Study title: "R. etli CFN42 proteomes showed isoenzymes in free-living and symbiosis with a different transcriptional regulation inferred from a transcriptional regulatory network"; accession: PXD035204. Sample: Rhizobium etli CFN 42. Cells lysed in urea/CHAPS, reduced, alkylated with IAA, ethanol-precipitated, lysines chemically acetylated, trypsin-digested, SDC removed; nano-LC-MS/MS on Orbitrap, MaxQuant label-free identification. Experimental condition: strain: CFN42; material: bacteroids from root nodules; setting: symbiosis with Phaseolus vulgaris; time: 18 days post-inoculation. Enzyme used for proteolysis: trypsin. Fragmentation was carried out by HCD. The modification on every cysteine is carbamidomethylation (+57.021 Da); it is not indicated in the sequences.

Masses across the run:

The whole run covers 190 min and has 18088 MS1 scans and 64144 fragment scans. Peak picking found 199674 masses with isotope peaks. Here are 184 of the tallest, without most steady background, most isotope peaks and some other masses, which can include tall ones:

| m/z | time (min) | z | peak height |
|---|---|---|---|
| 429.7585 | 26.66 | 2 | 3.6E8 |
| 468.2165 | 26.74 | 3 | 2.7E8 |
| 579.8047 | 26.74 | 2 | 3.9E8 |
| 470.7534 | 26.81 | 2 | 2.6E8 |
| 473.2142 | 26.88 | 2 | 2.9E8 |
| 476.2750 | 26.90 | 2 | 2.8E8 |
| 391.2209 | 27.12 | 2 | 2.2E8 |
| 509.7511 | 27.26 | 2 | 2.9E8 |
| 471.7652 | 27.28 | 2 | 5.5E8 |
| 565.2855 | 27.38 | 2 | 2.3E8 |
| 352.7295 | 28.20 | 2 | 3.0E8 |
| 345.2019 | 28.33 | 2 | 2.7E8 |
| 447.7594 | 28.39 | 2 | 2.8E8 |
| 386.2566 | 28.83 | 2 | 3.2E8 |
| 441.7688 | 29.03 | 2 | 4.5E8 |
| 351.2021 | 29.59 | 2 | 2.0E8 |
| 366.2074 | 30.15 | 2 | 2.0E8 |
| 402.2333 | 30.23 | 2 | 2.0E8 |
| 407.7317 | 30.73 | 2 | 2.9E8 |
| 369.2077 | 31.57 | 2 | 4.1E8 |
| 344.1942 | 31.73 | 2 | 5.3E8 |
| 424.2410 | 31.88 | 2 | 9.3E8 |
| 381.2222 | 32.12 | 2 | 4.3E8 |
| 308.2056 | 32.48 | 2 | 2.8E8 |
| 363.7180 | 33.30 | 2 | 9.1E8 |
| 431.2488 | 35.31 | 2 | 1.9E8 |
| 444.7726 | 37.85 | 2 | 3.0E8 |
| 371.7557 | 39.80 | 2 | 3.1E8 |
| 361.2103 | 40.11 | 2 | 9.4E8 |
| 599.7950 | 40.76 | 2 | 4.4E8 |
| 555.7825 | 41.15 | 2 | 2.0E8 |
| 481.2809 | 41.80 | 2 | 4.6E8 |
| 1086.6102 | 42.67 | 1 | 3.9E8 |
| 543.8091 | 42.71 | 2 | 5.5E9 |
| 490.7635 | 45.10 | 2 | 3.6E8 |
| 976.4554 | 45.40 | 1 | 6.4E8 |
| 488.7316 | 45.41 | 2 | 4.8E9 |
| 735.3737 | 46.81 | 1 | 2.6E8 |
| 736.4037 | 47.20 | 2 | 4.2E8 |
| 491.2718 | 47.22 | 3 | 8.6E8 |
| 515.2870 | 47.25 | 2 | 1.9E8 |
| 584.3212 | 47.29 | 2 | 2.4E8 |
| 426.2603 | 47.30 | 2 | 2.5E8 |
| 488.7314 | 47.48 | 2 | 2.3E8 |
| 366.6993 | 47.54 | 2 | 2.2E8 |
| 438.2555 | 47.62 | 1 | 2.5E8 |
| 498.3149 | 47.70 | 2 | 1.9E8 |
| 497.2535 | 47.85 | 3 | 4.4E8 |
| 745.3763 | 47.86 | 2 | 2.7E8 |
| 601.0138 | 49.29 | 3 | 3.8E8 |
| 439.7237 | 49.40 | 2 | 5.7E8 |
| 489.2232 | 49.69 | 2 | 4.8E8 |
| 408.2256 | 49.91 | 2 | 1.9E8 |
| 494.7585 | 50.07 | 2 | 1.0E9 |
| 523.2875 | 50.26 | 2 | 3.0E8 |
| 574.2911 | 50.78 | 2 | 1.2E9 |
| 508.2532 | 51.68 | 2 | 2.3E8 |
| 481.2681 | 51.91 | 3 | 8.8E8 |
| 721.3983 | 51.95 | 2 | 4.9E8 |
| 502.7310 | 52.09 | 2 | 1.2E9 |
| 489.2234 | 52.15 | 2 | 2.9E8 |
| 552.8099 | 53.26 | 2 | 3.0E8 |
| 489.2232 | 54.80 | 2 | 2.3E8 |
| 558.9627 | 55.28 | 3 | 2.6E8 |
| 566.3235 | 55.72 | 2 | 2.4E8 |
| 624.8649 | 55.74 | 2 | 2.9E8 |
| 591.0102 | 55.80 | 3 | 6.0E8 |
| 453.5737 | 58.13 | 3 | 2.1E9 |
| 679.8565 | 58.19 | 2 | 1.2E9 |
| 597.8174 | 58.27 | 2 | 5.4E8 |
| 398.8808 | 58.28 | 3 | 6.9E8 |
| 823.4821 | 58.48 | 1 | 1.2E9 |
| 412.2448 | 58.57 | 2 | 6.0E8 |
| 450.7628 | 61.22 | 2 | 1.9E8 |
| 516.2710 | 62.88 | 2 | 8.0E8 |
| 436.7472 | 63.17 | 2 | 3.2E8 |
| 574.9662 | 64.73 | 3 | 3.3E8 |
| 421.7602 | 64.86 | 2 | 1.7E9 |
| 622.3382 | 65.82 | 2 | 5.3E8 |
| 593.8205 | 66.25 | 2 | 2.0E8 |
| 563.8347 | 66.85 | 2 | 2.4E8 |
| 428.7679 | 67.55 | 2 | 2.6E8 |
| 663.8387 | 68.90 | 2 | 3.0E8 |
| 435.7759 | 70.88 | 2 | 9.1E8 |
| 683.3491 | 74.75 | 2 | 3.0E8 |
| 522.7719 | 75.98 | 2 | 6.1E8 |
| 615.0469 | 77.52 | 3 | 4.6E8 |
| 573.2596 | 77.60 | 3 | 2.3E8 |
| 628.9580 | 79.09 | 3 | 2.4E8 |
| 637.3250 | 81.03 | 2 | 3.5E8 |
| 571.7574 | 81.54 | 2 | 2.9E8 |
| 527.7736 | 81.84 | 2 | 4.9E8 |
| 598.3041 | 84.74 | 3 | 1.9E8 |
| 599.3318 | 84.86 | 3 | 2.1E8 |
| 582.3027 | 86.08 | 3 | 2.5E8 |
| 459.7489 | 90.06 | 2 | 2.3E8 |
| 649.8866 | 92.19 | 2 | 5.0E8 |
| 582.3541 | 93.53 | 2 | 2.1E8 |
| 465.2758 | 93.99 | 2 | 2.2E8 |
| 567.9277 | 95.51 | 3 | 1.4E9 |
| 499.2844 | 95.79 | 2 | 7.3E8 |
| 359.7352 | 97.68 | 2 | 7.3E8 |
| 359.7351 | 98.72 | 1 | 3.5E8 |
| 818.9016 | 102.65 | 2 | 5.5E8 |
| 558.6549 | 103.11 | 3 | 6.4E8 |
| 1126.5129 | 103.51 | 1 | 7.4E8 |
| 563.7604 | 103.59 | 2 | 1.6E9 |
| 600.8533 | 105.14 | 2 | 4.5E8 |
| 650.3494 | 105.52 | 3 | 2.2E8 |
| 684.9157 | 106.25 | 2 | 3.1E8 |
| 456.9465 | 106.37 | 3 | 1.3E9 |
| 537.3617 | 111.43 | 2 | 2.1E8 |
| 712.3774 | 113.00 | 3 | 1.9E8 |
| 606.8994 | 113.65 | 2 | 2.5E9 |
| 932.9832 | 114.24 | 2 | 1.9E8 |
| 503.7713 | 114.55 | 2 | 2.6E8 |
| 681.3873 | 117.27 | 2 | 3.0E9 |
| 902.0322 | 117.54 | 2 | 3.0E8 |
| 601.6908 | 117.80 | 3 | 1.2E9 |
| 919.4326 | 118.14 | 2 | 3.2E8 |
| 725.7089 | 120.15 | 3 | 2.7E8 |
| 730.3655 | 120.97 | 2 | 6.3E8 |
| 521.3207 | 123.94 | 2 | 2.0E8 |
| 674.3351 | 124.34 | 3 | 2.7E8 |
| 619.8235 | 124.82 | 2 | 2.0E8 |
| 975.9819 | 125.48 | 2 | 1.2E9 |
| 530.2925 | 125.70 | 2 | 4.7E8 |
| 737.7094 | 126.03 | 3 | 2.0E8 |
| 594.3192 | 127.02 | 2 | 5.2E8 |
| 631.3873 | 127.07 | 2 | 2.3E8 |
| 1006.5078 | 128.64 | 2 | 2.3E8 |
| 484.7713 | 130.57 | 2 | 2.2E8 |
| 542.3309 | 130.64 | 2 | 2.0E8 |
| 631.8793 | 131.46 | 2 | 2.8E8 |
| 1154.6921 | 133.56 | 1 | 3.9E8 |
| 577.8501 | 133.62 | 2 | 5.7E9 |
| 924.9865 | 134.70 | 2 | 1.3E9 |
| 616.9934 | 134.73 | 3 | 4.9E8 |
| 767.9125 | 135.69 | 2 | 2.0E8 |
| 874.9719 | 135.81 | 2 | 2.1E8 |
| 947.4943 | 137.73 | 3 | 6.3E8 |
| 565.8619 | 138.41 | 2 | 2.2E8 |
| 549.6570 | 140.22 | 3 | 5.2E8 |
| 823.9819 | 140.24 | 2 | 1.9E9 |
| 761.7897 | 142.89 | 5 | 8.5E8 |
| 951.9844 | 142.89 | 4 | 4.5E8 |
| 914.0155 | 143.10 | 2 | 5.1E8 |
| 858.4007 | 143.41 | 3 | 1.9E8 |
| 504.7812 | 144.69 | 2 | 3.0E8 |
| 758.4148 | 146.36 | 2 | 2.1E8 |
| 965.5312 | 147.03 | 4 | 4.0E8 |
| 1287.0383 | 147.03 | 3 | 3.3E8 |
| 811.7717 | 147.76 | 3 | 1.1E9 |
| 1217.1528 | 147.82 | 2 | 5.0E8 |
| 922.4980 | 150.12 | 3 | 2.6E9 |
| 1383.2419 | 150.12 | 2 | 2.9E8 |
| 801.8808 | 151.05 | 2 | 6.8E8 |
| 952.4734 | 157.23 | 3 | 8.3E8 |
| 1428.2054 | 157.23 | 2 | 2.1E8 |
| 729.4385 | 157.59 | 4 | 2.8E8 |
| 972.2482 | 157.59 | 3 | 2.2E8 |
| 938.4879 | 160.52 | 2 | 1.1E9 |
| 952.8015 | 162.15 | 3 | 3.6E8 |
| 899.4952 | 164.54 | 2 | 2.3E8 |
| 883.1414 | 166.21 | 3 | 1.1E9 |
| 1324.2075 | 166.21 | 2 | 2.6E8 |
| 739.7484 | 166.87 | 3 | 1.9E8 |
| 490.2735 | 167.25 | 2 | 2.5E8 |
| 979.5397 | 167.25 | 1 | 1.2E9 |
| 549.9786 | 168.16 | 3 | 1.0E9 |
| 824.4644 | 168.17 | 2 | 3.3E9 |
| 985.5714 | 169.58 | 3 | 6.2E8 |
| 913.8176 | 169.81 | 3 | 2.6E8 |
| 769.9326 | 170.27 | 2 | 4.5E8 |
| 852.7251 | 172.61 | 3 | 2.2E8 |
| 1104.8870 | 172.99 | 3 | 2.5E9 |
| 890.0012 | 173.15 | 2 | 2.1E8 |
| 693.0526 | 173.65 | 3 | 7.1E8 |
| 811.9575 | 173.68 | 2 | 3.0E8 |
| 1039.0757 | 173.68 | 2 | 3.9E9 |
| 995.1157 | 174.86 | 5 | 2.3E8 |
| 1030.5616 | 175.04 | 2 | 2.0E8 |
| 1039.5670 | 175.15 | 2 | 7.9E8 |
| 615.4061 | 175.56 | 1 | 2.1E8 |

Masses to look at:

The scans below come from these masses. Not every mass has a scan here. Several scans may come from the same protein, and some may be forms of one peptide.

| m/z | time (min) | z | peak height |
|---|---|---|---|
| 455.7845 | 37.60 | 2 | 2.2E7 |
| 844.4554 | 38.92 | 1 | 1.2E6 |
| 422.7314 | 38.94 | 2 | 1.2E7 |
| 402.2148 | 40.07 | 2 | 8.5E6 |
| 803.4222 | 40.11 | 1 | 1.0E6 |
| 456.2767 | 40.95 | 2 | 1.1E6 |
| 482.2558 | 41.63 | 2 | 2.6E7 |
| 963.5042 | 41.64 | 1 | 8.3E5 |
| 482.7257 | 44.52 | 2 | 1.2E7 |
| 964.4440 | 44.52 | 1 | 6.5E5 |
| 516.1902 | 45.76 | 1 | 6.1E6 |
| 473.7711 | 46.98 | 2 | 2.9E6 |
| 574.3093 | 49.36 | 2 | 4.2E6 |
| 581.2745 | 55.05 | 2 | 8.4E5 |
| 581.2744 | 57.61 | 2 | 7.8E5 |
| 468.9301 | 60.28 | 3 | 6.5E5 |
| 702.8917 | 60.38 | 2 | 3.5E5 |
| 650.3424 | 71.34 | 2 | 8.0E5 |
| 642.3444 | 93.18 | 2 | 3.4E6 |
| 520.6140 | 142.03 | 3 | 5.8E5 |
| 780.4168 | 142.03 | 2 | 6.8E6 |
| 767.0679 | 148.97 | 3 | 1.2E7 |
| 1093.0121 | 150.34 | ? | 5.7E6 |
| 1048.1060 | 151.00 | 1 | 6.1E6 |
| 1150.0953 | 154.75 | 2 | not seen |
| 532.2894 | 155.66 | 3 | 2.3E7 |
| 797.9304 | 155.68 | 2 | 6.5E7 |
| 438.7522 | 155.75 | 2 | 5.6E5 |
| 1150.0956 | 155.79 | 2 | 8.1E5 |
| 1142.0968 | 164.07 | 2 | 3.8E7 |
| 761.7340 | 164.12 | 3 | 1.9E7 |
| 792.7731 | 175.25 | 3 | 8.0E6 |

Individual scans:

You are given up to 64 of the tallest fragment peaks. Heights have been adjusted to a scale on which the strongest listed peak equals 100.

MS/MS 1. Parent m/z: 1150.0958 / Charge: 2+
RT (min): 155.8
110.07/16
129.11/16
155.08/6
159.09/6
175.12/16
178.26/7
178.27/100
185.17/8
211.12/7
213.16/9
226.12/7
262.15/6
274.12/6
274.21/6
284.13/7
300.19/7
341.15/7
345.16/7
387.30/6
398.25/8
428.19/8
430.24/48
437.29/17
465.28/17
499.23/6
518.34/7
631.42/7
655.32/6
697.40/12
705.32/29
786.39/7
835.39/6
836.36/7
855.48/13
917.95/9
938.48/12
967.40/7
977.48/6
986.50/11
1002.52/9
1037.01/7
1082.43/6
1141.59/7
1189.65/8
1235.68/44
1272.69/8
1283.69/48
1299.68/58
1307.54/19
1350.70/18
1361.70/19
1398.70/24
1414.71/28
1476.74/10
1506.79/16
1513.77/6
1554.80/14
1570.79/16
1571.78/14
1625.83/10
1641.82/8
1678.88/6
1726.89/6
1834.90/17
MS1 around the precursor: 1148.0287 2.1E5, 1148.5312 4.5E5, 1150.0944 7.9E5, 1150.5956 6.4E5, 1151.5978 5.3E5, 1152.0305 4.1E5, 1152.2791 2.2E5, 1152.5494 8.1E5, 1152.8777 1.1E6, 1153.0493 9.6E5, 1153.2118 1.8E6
Proposed sequence: IVSWATAGVDPSIM[Oxidation]GTGPIPASR
Assignment confidence: 99%
What each peak is:
159.09  immonium W
175.12  y1
185.17  a2
213.16  b2
262.15  y2
300.19  b3
345.16  int. SWA
430.24  y4
697.40  y7
855.48  y9
1002.52  y10
1141.59  p-NH3++
1235.68  y13-CH4SO
1299.68  y13
1350.70  y14-CH4SO
1414.71  y14
1506.79  y16-CH4SO
1513.77  y15
1570.79  y16
1641.82  y17
1678.88  y18-CH4SO

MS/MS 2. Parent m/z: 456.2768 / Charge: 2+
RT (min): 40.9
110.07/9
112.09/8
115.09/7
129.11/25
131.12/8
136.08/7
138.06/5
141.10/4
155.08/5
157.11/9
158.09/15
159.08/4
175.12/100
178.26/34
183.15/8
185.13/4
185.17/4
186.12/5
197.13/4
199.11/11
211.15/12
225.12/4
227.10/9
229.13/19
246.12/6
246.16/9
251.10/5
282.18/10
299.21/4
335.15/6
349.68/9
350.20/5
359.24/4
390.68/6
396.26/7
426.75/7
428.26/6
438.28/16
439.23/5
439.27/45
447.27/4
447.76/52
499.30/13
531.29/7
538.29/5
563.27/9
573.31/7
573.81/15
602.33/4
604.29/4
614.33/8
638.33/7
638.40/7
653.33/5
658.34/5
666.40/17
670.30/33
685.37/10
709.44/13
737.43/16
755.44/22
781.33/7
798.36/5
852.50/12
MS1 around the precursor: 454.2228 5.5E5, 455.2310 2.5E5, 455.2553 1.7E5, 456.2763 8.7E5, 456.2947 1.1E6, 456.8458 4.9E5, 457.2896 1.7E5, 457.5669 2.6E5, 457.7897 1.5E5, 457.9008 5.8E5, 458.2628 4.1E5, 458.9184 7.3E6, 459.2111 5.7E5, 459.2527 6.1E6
Proposed sequence: RGIQ[Deamidated]PLAR
Assignment confidence: 95%
What each peak is:
112.09  immonium R-NH3
157.11  y1-H2O
158.09  y1-NH3
175.12  y1
183.15  int. PL-CO
185.13  int. LA
199.11  int. Q[Deamidated]P-CO
211.15  int. PL
227.10  int. Q[Deamidated]P
229.13  y2-NH3
246.16  y2
282.18  int. PLA
359.24  y3
438.28  y4-H2O
439.23  b4-NH3
439.27  y4-NH3
447.27  p-H2O++
447.76  p-NH3++
638.40  a6
666.40  b6
709.44  a7
737.43  b7
755.44  y7

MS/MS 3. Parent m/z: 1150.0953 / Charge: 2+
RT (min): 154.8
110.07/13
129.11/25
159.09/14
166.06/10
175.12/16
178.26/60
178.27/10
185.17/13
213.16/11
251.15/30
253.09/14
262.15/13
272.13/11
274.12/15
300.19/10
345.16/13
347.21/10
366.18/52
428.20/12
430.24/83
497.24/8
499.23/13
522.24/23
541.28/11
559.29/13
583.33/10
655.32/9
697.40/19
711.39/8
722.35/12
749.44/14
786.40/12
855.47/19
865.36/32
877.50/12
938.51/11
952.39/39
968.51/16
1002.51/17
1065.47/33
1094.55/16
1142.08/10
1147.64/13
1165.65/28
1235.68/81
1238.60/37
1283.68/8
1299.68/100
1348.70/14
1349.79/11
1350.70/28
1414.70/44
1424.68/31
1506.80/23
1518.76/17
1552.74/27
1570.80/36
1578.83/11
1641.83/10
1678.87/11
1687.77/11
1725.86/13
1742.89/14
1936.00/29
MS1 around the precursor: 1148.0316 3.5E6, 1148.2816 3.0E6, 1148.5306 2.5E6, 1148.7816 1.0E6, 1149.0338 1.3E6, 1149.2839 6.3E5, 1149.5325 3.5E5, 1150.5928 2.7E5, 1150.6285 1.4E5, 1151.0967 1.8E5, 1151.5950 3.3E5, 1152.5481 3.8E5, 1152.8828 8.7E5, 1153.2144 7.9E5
The same precursor as scan 1. Shared peaks include that scan's y4, y7, y9, y10, y13, y14, y16 and y17.
Proposed sequence: IVSWATAGVDPSIM[Oxidation]GTGPIPASR
Assignment confidence: 99%
What each peak is:
159.09  immonium W
175.12  y1
185.17  a2
213.16  b2
262.15  y2
272.13  int. GVD
300.19  b3
345.16  int. SWA
430.24  y4
697.40  y7
711.39  b7-H2O
855.47  y9
938.51  y10-CH4SO
1002.51  y10
1235.68  y13-CH4SO
1299.68  y13
1350.70  y14-CH4SO
1414.70  y14
1506.80  y16-CH4SO
1570.80  y16
1641.83  y17
1678.87  y18-CH4SO
1725.86  y18-NH3
1742.89  y18
1936.00  y20-CH4SO

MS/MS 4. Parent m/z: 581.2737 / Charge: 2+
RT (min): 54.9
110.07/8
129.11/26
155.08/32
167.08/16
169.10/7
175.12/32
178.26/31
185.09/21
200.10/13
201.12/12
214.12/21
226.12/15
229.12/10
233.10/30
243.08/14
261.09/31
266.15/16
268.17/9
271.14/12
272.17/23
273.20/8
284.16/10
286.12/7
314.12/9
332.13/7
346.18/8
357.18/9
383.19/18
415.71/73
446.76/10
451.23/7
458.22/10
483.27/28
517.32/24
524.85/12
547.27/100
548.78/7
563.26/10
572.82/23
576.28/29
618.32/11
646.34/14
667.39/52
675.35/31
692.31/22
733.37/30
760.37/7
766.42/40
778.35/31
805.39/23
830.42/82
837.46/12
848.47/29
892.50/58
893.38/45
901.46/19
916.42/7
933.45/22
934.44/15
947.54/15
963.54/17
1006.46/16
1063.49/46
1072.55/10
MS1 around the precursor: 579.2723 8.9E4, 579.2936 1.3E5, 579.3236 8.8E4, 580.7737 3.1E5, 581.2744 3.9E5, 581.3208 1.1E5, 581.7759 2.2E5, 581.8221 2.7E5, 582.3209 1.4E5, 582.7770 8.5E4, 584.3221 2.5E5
Proposed sequence: EMAPSVPM[Oxidation]QR
Assignment confidence: 99%
What each peak is:
175.12  y1
233.10  a2
243.08  b2-H2O
261.09  b2
266.15  int. PSV-H2O
284.16  int. PSV
314.12  b3-H2O
332.13  b3
415.71  y7++
451.23  y8++
483.27  y4-CH4SO
547.27  y4
646.34  y5
733.37  y6
766.42  y7-CH4SO
830.42  y7
837.46  y8-CH4SO
901.46  y8
Likely co-fragmented peptide: QAAPQPANLPR/2 at m/z 581.82, with b2 200.10, b3 271.14, y2 272.17, y6 667.39, y8 892.50, y9 963.54

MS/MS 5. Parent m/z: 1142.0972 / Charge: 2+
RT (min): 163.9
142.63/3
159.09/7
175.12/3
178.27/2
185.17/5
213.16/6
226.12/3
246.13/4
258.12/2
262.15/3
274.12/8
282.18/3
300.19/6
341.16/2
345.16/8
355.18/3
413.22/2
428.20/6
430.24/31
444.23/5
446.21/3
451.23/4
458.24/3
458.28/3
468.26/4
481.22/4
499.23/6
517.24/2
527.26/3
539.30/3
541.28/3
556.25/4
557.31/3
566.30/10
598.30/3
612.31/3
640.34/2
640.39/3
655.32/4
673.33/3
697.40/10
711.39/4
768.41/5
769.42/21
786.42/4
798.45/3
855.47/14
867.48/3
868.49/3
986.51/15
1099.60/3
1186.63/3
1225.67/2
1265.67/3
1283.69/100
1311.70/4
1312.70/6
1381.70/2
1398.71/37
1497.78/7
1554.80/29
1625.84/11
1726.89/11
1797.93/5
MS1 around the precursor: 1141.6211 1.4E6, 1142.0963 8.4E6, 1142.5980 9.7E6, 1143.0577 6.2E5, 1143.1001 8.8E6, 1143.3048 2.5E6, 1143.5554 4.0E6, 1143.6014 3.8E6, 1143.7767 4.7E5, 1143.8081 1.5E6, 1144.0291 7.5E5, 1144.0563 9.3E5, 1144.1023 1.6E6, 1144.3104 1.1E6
Against scan 3, this peptide measures about 16.00 Da lighter. The peaks in common include that scan's b2, b3, y1, y2, y4, y7 and y9. Moved by the same mass: scan 3's y10 to 986.51, y13 to 1283.69, y14 to 1398.71, y16 to 1554.80, y17 to 1625.84.
Proposed sequence: IVSWATAGVDPSIMGTGPIPASR
Assignment confidence: 99%
What each peak is:
159.09  immonium W
175.12  y1
185.17  a2
213.16  b2
246.13  int. SW-CO
258.12  int. WA
262.15  y2
274.12  int. SW
282.18  b3-H2O
300.19  b3
345.16  int. SWA
413.22  y4-NH3
430.24  y4
444.23  int. VSWA
446.21  int. SWAT
468.26  b4-H2O
539.30  b5-H2O
557.31  b5
640.34  b6-H2O
640.39  y6
697.40  y7
711.39  b7-H2O
768.41  b8-H2O
786.42  b8
798.45  y8
855.47  y9
867.48  b9-H2O
986.51  y10
1099.60  y11
1186.63  y12
1265.67  y13-H2O
1283.69  y13
1381.70  y14-NH3
1398.71  y14
1497.78  y15
1554.80  y16
1625.84  y17
1726.89  y18
1797.93  y19

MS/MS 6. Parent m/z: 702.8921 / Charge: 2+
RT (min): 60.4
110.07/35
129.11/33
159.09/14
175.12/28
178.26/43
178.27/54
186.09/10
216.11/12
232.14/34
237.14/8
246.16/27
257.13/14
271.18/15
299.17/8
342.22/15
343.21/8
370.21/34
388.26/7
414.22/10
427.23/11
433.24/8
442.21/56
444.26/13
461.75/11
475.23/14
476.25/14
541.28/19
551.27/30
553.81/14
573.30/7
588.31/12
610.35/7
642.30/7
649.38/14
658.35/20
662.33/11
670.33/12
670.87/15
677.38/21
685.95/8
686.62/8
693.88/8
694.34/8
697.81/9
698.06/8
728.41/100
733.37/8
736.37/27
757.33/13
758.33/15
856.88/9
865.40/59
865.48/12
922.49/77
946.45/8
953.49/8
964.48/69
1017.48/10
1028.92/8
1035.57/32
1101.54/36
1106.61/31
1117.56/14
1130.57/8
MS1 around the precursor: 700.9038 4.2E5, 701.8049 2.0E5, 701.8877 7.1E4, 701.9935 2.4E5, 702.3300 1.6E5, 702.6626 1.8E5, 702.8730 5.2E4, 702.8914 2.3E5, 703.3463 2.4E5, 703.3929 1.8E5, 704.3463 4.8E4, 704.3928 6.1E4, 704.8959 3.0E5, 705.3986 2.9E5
Proposed sequence: GGAIAIGHPIGASGAR
Assignment confidence: 99%
What each peak is:
110.07  immonium H
175.12  y1
186.09  b3
246.16  y2
271.18  a4
299.17  b4
342.22  a5
370.21  b5
433.24  y9++
444.26  b10++
461.75  y10++
553.81  y12++
610.35  y13++
649.38  a8
677.38  b8
693.88  p-H2O++
728.41  y8
922.49  y10
1035.57  y11
1106.61  y12

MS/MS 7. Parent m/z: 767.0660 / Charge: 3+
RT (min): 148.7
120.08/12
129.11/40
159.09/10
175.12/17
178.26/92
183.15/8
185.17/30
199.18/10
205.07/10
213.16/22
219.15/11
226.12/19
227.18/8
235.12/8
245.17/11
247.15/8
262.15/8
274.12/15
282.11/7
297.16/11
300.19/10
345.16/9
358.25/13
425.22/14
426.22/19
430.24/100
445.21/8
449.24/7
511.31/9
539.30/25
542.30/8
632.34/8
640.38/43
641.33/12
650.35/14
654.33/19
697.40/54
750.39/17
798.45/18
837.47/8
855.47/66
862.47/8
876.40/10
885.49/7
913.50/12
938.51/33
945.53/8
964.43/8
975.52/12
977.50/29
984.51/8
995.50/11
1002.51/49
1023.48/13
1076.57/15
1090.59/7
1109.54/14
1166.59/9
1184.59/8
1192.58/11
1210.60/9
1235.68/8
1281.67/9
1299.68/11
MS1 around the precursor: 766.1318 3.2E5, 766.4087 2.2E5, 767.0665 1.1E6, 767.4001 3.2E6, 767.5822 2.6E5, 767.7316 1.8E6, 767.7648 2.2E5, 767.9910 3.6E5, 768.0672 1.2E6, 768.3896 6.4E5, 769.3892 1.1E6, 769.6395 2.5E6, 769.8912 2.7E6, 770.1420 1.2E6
Same neutral mass as scan 3, in a different charge state, but 6 min earlier. Recurring here: that scan's b3, y1, y2, y4, y7, y9, y10 and y13.
Proposed sequence: IVSWATAGVDPSIM[Oxidation]GTGPIPASR
Assignment confidence: 99%
What each peak is:
159.09  immonium W
175.12  y1
185.17  a2
205.07  int. M[Oxidation]G
213.16  b2
262.15  y2
274.12  int. SW
300.19  b3
345.16  int. SWA
430.24  y4
445.21  int. PSIM[Oxidation]
539.30  b5-H2O
640.38  y6
650.35  y13++
697.40  y7
798.45  y8
837.47  y9-H2O
855.47  y9
885.49  b9
938.51  y10-CH4SO
984.51  y10-H2O
1002.51  y10
1166.59  b12-H2O
1184.59  b12
1235.68  y13-CH4SO
1281.67  y13-H2O
1299.68  y13

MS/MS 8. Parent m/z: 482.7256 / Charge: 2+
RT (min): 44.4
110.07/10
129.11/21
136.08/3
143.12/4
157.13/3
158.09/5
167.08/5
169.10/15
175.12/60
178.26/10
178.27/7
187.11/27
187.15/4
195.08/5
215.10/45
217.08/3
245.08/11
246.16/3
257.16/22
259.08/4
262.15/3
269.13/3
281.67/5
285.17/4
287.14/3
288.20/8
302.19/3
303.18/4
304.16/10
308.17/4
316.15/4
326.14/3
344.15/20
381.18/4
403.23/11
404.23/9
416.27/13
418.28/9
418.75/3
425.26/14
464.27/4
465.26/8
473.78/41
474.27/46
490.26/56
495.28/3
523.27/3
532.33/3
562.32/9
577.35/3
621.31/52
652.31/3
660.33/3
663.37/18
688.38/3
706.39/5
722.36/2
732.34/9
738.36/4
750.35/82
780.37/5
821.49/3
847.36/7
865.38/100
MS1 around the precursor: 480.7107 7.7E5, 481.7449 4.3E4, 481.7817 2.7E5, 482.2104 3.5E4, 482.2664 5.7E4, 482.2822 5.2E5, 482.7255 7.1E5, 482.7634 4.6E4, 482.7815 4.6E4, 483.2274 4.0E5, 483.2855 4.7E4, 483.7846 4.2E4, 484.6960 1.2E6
Proposed sequence: VDEMSVER
Assignment confidence: 99%
What each peak is:
158.09  y1-NH3
175.12  y1
187.11  a2
215.10  b2
217.08  int. DE-CO
245.08  int. DE
287.14  y2-NH3
304.16  y2
316.15  a3
326.14  b3-H2O
344.15  b3
403.23  y3
490.26  y4
621.31  y5
732.34  y6-H2O
750.35  y6
847.36  y7-H2O
865.38  y7

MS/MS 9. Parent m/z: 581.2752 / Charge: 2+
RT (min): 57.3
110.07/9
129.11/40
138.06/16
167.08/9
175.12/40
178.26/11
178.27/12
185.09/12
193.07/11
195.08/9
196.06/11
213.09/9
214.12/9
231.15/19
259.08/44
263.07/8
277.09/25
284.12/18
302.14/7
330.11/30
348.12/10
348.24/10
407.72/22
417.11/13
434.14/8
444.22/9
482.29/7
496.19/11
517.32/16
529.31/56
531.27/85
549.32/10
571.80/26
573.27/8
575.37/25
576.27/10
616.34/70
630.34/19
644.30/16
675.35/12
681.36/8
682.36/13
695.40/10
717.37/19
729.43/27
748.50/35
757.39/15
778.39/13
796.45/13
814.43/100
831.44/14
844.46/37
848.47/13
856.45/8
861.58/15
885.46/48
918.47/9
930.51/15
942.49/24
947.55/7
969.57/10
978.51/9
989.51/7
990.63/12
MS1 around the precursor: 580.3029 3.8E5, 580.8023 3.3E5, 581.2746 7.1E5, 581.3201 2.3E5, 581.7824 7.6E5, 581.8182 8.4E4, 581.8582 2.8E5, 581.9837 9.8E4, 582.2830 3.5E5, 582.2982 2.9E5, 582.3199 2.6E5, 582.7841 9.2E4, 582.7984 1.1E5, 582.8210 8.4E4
Proposed sequence: EM[Oxidation]APSVPMQR
Assignment confidence: 99%
What each peak is:
175.12  y1
213.09  b2-CH4SO
259.08  b2-H2O
277.09  b2
284.12  b3-CH4SO
330.11  b3-H2O
348.12  b3
407.72  y7++
531.27  y4
630.34  y5
717.37  y6
814.43  y7
885.46  y8
Likely co-fragmented peptide: GNM[Oxidation]DLSPSGIR/2 at m/z 581.78, with b4 434.14, y5 529.31, y6 616.34, y7 729.43, y8 844.46

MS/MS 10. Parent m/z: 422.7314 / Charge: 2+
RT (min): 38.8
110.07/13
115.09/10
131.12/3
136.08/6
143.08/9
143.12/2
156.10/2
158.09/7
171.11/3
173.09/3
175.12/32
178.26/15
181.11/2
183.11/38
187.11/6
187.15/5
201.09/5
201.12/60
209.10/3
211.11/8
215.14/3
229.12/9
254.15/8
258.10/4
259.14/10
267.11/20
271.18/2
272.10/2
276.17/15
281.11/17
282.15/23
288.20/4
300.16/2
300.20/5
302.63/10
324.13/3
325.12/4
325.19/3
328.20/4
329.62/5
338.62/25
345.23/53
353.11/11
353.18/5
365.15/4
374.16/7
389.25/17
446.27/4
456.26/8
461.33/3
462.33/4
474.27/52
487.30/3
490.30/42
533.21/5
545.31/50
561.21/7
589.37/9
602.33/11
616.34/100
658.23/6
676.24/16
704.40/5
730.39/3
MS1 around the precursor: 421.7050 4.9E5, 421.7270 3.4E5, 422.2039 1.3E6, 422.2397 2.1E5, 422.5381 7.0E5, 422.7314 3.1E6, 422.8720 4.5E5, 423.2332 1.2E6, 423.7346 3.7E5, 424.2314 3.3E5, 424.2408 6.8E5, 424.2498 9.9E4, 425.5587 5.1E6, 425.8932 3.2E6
Proposed sequence: EVAAEGIR
Assignment confidence: 95%
Competing matches: EVAAEGLR (confidence 5%)
What each peak is (first sequence):
115.09  int. AA-CO
143.08  int. AA
143.12  int. VA-CO
158.09  y1-NH3
171.11  int. VA
173.09  int. AE-CO
175.12  y1
201.09  int. AE
201.12  a2
211.11  b2-H2O
229.12  b2
271.18  y2-NH3
282.15  b3-H2O
288.20  y2
300.16  b3
328.20  y3-NH3
345.23  y3
353.18  b4-H2O
456.26  y4-H2O
474.27  y4
545.31  y5
616.34  y6

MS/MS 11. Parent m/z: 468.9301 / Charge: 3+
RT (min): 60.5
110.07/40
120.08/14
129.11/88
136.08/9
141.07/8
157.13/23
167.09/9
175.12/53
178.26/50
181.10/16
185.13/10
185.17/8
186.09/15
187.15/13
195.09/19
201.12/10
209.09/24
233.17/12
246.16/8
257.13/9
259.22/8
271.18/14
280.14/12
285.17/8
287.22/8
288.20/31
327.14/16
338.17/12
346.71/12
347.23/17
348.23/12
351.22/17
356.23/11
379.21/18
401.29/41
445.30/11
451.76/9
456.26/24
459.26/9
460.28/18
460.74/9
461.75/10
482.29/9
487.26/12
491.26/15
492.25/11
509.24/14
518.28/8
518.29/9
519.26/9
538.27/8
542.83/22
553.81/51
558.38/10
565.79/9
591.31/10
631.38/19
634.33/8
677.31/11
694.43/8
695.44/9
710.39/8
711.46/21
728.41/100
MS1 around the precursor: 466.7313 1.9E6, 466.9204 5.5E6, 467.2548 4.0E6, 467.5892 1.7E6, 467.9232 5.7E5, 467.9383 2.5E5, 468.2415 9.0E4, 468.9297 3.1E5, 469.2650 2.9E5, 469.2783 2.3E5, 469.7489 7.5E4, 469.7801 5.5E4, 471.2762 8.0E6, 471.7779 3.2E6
Same neutral mass as scan 6, in a different charge state and at about the same time. Recurring here: scan 6's b3, y1, y2, y8, y10++ and y12++.
Proposed sequence: GGAIAIGHPIGASGAR
Assignment confidence: 99%
What each peak is:
110.07  immonium H
175.12  y1
186.09  b3
246.16  y2
379.21  int. AIGH
461.75  y10++
518.29  y11++
553.81  y12++
728.41  y8

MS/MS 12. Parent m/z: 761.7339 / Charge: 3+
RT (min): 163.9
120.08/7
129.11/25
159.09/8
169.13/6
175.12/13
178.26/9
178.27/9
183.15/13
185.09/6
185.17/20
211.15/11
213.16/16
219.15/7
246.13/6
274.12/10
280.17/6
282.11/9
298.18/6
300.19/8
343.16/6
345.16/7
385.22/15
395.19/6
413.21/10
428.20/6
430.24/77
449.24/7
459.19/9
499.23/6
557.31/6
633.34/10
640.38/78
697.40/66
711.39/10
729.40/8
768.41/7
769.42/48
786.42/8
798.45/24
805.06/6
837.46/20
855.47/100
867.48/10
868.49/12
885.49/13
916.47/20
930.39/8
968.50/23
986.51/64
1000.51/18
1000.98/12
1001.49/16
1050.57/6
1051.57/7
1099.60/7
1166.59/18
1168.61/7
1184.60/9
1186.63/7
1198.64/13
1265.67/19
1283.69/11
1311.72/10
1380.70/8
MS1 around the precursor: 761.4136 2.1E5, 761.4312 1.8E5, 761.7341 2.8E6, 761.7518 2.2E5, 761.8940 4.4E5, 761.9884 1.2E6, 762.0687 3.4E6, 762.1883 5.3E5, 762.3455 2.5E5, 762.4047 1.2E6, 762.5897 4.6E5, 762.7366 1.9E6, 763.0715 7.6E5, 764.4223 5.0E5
Same neutral mass as scan 5, at another charge and at about the same time. The peaks in common include that scan's y6, y7, y8, y9, y10, y11, y12 and y13.
Proposed sequence: IVSWATAGVDPSIMGTGPIPASR
Assignment confidence: 99%
What each peak is:
159.09  immonium W
175.12  y1
183.15  int. PI-CO
185.09  int. PS
185.17  a2
211.15  int. PI
213.16  b2
246.13  int. SW-CO
274.12  int. SW
280.17  int. PSI-H2O
298.18  int. PSI
300.19  b3
343.16  int. AGVD
345.16  int. SWA
413.21  y4-NH3
430.24  y4
557.31  b5
633.34  y13-H2O++
640.38  y6
697.40  y7
711.39  b7-H2O
729.40  b7
768.41  b8-H2O
786.42  b8
798.45  y8
837.46  y9-H2O
855.47  y9
867.48  b9-H2O
885.49  b9
968.50  y10-H2O
986.51  y10
1000.51  b10
1099.60  y11
1166.59  b12-H2O
1184.60  b12
1186.63  y12
1265.67  y13-H2O
1283.69  y13
1380.70  y14-H2O

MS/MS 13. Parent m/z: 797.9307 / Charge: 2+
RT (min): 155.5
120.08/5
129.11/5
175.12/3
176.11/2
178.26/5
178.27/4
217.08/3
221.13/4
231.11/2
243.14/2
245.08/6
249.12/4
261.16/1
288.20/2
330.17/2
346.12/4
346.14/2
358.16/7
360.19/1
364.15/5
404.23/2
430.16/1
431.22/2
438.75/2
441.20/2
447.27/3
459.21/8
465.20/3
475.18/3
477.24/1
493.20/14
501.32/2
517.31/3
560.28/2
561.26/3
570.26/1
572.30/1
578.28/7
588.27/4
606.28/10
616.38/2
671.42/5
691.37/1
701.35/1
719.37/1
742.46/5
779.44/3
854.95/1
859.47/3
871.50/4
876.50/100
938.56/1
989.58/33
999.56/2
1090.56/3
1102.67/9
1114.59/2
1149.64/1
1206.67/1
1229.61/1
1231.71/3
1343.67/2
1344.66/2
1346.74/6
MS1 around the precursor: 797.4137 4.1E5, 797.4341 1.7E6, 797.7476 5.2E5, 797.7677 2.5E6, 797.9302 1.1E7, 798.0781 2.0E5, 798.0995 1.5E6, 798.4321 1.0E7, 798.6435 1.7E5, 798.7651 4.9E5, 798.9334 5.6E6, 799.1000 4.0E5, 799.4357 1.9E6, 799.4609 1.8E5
Proposed sequence: FTDEIIPYVIQTR
Assignment confidence: 99%
What each peak is:
120.08  immonium F
175.12  y1
217.08  int. TD
221.13  a2
231.11  b2-H2O
243.14  int. EI
245.08  int. DE
249.12  b2
346.14  b3-H2O
358.16  int. DEI
360.19  int. PYV
364.15  b3
404.23  y3
438.75  y7++
459.21  int. TDEI
465.20  a4
475.18  b4-H2O
493.20  b4
517.31  y4
578.28  a5
588.27  b5-H2O
606.28  b5
616.38  y5
691.37  a6
701.35  b6-H2O
719.37  b6
779.44  y6
859.47  y7-NH3
876.50  y7
989.58  y8
1102.67  y9
1231.71  y10
1346.74  y11

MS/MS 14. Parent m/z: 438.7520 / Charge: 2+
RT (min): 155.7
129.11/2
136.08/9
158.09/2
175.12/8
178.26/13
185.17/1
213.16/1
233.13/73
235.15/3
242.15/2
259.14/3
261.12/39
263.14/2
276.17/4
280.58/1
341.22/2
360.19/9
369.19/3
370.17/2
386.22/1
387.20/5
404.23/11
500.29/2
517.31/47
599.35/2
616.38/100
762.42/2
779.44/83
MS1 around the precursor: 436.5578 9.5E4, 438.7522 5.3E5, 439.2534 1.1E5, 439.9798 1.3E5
Compared with scan 13, this peptide measures about 718.36 Da lighter. The peaks in common include scan 13's y1, y3, y4, y5 and y6.
Proposed sequence: PYVIQTR
Assignment confidence: 99%
What each peak is:
136.08  immonium Y
158.09  y1-NH3
175.12  y1
185.17  int. VI-CO
213.16  int. VI
233.13  a2
235.15  int. YV-CO
242.15  int. IQ
259.14  y2-NH3
261.12  b2
263.14  int. YV
276.17  y2
341.22  int. VIQ
360.19  b3
386.22  y3-H2O
387.20  y3-NH3
404.23  y3
500.29  y4-NH3
517.31  y4
599.35  y5-NH3
616.38  y5
762.42  y6-NH3
779.44  y6

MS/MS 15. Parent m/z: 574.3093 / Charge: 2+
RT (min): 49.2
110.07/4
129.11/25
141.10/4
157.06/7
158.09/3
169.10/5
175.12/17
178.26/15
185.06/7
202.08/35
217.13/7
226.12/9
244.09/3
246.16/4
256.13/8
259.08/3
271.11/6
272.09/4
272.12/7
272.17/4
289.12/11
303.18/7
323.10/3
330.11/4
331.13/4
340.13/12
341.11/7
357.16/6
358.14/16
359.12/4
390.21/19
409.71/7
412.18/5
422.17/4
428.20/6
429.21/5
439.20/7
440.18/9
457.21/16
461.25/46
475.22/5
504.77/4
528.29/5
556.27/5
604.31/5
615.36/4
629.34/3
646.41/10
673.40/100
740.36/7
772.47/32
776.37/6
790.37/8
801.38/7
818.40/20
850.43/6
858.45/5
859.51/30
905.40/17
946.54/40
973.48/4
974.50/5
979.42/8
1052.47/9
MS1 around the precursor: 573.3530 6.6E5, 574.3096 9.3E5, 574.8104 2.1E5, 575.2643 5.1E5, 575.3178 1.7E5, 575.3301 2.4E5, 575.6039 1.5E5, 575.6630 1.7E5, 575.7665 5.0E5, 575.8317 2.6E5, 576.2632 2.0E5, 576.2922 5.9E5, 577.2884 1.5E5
Proposed sequence: SNSSVVIASAGR
Assignment confidence: 99%
What each peak is:
158.09  y1-NH3
175.12  y1
185.06  b2-NH3
202.08  b2
271.11  b3-H2O
272.09  b3-NH3
289.12  b3
303.18  y3
358.14  b4-H2O
359.12  b4-NH3
390.21  y4
457.21  b5-H2O
461.25  y5
475.22  b5
556.27  b6-H2O
673.40  y7
772.47  y8
859.51  y9
946.54  y10

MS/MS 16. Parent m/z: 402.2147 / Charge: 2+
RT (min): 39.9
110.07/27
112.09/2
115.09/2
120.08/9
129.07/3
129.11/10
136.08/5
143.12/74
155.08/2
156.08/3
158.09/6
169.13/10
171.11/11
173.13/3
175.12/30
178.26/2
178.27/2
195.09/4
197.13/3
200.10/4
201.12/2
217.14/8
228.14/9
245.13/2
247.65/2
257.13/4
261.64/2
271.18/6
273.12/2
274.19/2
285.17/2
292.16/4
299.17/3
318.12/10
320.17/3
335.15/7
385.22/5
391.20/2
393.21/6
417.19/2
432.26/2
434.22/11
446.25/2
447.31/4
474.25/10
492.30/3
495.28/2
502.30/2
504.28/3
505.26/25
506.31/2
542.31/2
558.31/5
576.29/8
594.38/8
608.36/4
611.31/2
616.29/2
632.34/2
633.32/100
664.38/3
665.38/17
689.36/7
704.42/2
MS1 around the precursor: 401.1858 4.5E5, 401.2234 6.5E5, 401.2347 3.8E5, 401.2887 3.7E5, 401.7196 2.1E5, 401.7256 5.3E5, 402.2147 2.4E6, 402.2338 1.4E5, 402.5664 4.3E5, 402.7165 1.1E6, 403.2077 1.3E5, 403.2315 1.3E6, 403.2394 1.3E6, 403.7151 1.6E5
Proposed sequence: GIGAAVCR
Assignment confidence: 99%
What each peak is:
112.09  immonium R-NH3
129.07  int. GA
143.12  a2
158.09  y1-NH3
171.11  b2
175.12  y1
200.10  int. GAA
228.14  b3
271.18  a4
299.17  b4
318.12  y2-NH3
335.15  y2
393.21  p-H2O++
417.19  y3-NH3
434.22  y3
505.26  y4
576.29  y5
616.29  y6-NH3
633.32  y6

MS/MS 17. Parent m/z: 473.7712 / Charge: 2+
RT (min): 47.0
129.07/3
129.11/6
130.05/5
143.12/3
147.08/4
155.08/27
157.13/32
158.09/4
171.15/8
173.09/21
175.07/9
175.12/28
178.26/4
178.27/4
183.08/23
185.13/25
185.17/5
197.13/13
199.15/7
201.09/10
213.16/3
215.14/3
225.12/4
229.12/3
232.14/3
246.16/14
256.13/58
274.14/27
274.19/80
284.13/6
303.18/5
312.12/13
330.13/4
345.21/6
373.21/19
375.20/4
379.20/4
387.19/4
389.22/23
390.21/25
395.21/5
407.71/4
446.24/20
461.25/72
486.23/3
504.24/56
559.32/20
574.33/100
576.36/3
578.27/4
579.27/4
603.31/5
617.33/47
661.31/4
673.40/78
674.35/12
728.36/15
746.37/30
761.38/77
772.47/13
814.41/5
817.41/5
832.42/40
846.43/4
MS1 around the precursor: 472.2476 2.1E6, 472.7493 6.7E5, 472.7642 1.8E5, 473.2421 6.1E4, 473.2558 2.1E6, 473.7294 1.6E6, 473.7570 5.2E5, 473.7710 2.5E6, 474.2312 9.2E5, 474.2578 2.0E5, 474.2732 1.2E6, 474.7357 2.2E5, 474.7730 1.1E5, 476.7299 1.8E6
Relative to scan 15, this peptide measures about 201.08 Da lighter. Shared peaks include scan 15's y1, y3, y4, y5, y7 and y8. Moved by the same mass: that scan's b5 to 274.14 (b3 here).
Proposed sequence: SSVVIASAGR
Assignment confidence: 99%
What each peak is:
147.08  a2
158.09  y1-NH3
175.07  b2
175.12  y1
232.14  y2
256.13  b3-H2O
274.14  b3
303.18  y3
345.21  a4
373.21  b4
390.21  y4
461.25  y5
574.33  y6
673.40  y7
772.47  y8

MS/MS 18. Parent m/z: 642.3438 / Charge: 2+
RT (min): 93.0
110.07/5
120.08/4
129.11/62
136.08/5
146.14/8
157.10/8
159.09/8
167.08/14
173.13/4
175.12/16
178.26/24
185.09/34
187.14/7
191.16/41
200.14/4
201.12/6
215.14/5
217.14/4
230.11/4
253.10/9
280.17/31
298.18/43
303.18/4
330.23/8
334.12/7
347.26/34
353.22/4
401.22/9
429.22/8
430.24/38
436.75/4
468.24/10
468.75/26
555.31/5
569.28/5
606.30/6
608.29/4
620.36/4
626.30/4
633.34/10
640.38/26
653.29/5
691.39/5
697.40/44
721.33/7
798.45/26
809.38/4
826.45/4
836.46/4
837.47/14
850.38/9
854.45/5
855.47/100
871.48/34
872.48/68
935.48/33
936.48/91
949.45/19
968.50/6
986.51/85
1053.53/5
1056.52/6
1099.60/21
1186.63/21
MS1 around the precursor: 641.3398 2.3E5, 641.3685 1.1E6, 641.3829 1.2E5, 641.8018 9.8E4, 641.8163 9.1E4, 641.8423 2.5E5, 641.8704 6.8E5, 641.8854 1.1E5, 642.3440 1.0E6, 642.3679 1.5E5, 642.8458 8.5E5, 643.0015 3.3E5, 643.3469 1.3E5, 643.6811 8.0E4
Compared with scan 5, this peptide measures about 999.51 Da lighter. Recurring here: that scan's y4, y6, y7, y8, y9, y10, y11 and y12.
Proposed sequence: PSIMGTGPIPASR
Assignment confidence: 99%
What each peak is:
157.10  a2
167.08  b2-H2O
173.13  int. SI-CO
175.12  y1
185.09  b2
201.12  int. SI
280.17  b3-H2O
298.18  b3
401.22  a4
429.22  b4
430.24  y4
569.28  b6-H2O
626.30  b7-H2O
633.34  p-H2O++
640.38  y6
697.40  y7
798.45  y8
826.45  a9
854.45  b9
855.47  y9
968.50  y10-H2O
986.51  y10
1099.60  y11
1186.63  y12

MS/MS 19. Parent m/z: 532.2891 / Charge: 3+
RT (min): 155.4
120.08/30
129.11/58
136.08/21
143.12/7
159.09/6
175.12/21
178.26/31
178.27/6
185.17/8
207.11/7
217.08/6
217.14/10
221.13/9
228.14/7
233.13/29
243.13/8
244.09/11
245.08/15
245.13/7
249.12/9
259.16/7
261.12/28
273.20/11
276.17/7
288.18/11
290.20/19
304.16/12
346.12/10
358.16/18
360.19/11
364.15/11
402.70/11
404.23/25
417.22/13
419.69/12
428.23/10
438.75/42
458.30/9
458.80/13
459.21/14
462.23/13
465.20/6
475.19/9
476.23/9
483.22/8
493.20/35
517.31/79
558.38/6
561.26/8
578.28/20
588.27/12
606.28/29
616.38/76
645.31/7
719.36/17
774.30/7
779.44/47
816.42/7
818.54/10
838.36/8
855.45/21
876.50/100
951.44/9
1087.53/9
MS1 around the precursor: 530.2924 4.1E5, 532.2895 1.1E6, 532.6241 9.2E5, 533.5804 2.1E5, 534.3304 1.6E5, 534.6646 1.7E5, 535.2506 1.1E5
The same neutral mass as scan 13, in a different charge state and at about the same time. Shared peaks include that scan's b6, y1, y3, y4, y5, y6, y7 and y7++.
Proposed sequence: FTDEIIPYVIQTR
Assignment confidence: 99%
What each peak is:
120.08  immonium F
136.08  immonium Y
175.12  y1
217.08  int. TD
221.13  a2
233.13  int. PY-CO
243.13  int. EI
245.08  int. DE
249.12  b2
259.16  y4++
261.12  int. PY
276.17  y2
346.12  int. TDE
358.16  int. DEI
360.19  int. PYV
364.15  b3
404.23  y3
438.75  y7++
459.21  int. TDEI
465.20  a4
475.19  b4-H2O
493.20  b4
517.31  y4
578.28  a5
588.27  b5-H2O
606.28  b5
616.38  y5
719.36  b6
779.44  y6
816.42  b7
876.50  y7

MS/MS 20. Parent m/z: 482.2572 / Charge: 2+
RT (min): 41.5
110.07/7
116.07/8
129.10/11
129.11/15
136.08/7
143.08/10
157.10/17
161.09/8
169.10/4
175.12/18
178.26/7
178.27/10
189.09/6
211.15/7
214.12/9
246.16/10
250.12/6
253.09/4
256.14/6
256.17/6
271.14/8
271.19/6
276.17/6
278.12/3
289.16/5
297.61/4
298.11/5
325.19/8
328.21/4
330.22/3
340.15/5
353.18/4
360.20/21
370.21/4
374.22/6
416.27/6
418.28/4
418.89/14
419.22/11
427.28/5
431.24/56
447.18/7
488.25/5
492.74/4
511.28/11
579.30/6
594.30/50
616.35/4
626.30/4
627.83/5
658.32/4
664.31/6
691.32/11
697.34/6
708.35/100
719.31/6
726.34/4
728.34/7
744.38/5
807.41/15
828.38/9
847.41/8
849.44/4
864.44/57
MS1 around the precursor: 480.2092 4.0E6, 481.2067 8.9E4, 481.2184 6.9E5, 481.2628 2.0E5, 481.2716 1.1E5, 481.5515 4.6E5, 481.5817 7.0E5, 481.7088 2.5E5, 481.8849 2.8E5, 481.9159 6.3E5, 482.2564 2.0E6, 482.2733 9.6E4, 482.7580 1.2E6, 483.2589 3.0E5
Proposed sequence: VGVNYAANR
Assignment confidence: 99%
What each peak is:
129.10  a2
136.08  immonium Y
143.08  int. AA
157.10  b2
175.12  y1
214.12  int. VN
250.12  int. NY-CO
256.17  b3
271.14  int. GVN
278.12  int. NY
289.16  y2
353.18  b4-NH3
360.20  y3
370.21  b4
431.24  y4
594.30  y5
658.32  b7-NH3
691.32  y6-NH3
708.35  y6
807.41  y7
847.41  y8-NH3
864.44  y8

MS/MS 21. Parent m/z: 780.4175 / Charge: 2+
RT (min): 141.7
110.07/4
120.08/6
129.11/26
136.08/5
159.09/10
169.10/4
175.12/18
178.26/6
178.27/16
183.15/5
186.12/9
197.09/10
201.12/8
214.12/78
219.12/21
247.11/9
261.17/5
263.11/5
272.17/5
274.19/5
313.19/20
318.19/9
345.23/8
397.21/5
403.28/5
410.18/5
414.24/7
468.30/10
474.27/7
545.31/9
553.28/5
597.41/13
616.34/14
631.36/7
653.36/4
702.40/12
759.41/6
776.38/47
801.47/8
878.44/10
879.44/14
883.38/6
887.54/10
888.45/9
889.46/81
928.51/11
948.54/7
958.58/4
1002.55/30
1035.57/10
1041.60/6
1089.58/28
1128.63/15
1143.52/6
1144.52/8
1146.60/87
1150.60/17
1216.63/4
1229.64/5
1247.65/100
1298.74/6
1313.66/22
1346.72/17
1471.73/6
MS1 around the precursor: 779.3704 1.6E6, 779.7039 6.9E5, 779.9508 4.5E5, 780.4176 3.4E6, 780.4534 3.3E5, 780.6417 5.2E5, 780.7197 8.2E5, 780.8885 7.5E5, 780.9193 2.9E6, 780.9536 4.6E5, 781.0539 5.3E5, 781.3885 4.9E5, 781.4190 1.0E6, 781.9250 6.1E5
Proposed sequence: VNVTGSILCAAEAVR
Assignment confidence: 99%
What each peak is:
175.12  y1
186.12  a2
197.09  b2-NH3
201.12  int. VT
214.12  b2
274.19  y2
313.19  b3
345.23  y3
397.21  b4-NH3
414.24  b4
474.27  y4
545.31  y5
616.34  y6
653.36  b7-H2O
776.38  y7
889.46  y8
1002.55  y9
1089.58  y10
1146.60  y11
1229.64  y12-H2O
1247.65  y12
1346.72  y13

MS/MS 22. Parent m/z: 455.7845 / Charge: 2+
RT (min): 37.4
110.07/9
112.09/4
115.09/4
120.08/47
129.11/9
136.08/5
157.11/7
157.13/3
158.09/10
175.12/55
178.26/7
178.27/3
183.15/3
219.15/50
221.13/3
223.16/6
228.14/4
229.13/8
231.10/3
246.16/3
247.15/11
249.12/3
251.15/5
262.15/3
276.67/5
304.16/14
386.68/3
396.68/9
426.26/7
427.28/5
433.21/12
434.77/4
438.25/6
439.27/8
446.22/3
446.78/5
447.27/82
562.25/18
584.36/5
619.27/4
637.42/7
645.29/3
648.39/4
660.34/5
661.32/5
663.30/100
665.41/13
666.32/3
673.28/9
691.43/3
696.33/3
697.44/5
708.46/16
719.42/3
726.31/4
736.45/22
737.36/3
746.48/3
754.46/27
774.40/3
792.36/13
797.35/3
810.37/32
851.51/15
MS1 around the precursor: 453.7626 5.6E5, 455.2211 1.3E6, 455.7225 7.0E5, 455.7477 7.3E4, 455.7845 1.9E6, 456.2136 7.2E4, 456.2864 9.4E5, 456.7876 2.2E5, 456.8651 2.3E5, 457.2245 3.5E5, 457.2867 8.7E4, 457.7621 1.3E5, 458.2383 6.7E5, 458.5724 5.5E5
Compared with scan 2, the neutral mass is about 0.98 Da lighter. Shared peaks include scan 2's y1 and y2. Shifted by that mass: scan 2's b6 to 665.41, b7 to 736.45, y7 to 754.46.
Proposed sequence: RGIQPLAR
Assignment confidence: 99%
What each peak is:
112.09  immonium R-NH3
157.11  y1-H2O
158.09  y1-NH3
175.12  y1
228.14  b4++
229.13  y2-NH3
246.16  y2
276.67  b5++
438.25  b4-NH3
439.27  y4-NH3
446.78  p-H2O++
447.27  p-NH3++
584.36  y5
637.42  a6
648.39  b6-NH3
665.41  b6
697.44  y6
708.46  a7
719.42  b7-NH3
736.45  b7
754.46  y7
Likely co-fragmented peptide: VFTEEER/2 at m/z 455.22, with b2 247.15, y2 304.16, y3 433.21, y4 562.25, y5 663.30, y6 810.37

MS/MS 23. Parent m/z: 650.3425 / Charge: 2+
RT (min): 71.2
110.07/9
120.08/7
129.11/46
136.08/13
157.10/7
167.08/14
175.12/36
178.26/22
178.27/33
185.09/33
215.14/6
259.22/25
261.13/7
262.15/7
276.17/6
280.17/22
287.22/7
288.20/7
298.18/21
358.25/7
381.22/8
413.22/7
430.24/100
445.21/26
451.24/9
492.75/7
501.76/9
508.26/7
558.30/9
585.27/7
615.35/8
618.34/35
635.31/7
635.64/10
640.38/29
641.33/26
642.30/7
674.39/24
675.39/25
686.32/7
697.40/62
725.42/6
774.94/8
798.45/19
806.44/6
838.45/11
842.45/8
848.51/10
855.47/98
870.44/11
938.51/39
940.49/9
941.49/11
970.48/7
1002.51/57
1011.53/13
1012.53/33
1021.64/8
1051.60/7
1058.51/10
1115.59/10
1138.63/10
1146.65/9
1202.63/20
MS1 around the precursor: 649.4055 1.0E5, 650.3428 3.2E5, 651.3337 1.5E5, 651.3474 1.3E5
Relative to scan 18, this peptide measures about 16.00 Da heavier. The peaks in common include that scan's b2, b3, y1, y4, y6, y7, y8 and y9. Moved by the same mass: scan 18's b4 to 445.21, b9 to 870.44, y10 to 1002.51, y11 to 1115.59, y12 to 1202.63.
Proposed sequence: PSIM[Oxidation]GTGPIPASR
Assignment confidence: 99%
What each peak is:
157.10  a2
167.08  b2-H2O
175.12  y1
185.09  b2
261.13  int. IM[Oxidation]
262.15  y2
280.17  b3-H2O
298.18  b3
381.22  b4-CH4SO
413.22  y4-NH3
430.24  y4
445.21  b4
492.75  y10-H2O++
501.76  y10++
558.30  y11++
585.27  b6-H2O
618.34  p-CH4SO++
640.38  y6
641.33  p-H2O++
642.30  b7-H2O
697.40  y7
798.45  y8
806.44  b9-CH4SO
838.45  y9-NH3
842.45  a9
855.47  y9
870.44  b9
938.51  y10-CH4SO
1002.51  y10
1051.60  y11-CH4SO
1115.59  y11
1138.63  y12-CH4SO
1202.63  y12

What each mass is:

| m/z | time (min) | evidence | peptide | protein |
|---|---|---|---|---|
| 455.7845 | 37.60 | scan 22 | RGIQPLAR | phbAch |
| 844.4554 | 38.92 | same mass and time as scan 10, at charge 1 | EVAAEGIR | Oxidoreductase protein (Q2K3F6) |
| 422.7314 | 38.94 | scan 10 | EVAAEGIR | Oxidoreductase protein (Q2K3F6) |
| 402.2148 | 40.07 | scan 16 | GIGAAVCR | Oxidoreductase protein (Q2K3F6) |
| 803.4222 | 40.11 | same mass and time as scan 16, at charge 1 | GIGAAVCR | Oxidoreductase protein (Q2K3F6) |
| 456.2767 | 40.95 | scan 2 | RGIQ[Deamidated]PLAR | phbAch |
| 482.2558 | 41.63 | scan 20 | VGVNYAANR | Oxidoreductase protein (Q2K3F6) |
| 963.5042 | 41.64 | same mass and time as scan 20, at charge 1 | VGVNYAANR | Oxidoreductase protein (Q2K3F6) |
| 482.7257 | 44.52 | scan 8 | VDEMSVER | Oxidoreductase protein (Q2K3F6) |
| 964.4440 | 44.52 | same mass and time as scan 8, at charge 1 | VDEMSVER | Oxidoreductase protein (Q2K3F6) |
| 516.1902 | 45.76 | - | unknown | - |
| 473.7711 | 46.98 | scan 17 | SSVVIASAGR | phbAch |
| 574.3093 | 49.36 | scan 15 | SNSSVVIASAGR | phbAch |
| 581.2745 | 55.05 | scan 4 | EMAPSVPM[Oxidation]QR | Oxidoreductase protein (Q2K3F6) |
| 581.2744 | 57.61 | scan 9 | EM[Oxidation]APSVPMQR | Oxidoreductase protein (Q2K3F6) |
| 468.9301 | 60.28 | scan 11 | GGAIAIGHPIGASGAR | phbAch |
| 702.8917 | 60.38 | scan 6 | GGAIAIGHPIGASGAR | phbAch |
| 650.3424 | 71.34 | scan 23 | PSIM[Oxidation]GTGPIPASR | phbAch |
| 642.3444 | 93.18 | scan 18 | PSIMGTGPIPASR | phbAch |
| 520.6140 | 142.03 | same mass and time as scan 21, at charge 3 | VNVTGSILCAAEAVR | Oxidoreductase protein (Q2K3F6) |
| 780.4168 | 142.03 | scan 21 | VNVTGSILCAAEAVR | Oxidoreductase protein (Q2K3F6) |
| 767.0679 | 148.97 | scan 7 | IVSWATAGVDPSIM[Oxidation]GTGPIPASR | phbAch |
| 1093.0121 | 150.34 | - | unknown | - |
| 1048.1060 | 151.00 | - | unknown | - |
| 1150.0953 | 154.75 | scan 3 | IVSWATAGVDPSIM[Oxidation]GTGPIPASR | phbAch |
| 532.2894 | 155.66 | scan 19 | FTDEIIPYVIQTR | phbAch |
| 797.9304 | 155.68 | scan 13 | FTDEIIPYVIQTR | phbAch |
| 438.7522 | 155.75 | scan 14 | PYVIQTR | phbAch |
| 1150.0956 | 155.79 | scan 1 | IVSWATAGVDPSIM[Oxidation]GTGPIPASR | phbAch |
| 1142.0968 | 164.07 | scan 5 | IVSWATAGVDPSIMGTGPIPASR | phbAch |
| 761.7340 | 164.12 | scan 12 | IVSWATAGVDPSIMGTGPIPASR | phbAch |
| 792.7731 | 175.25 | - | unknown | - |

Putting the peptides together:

- Scans 1, 2, 3, 5, 6, 7, 11, 12, 13, 14, 15, 17, 18, 19, 22 and 23: 8 peptides of Beta-ketothiolase (phbAch, Q2K324). These scans cover residues 2-13, 196-208, 268-298 and 342-357 of its 393 residues.
- Scans 4, 8, 9, 10, 16, 20 and 21: 6 peptides of Oxidoreductase protein (RHE_CH03884, Q2K3F6). These scans cover residues 15-22, 31-39, 99-106, 113-127, 176-183 and 208-217 of its 250 residues.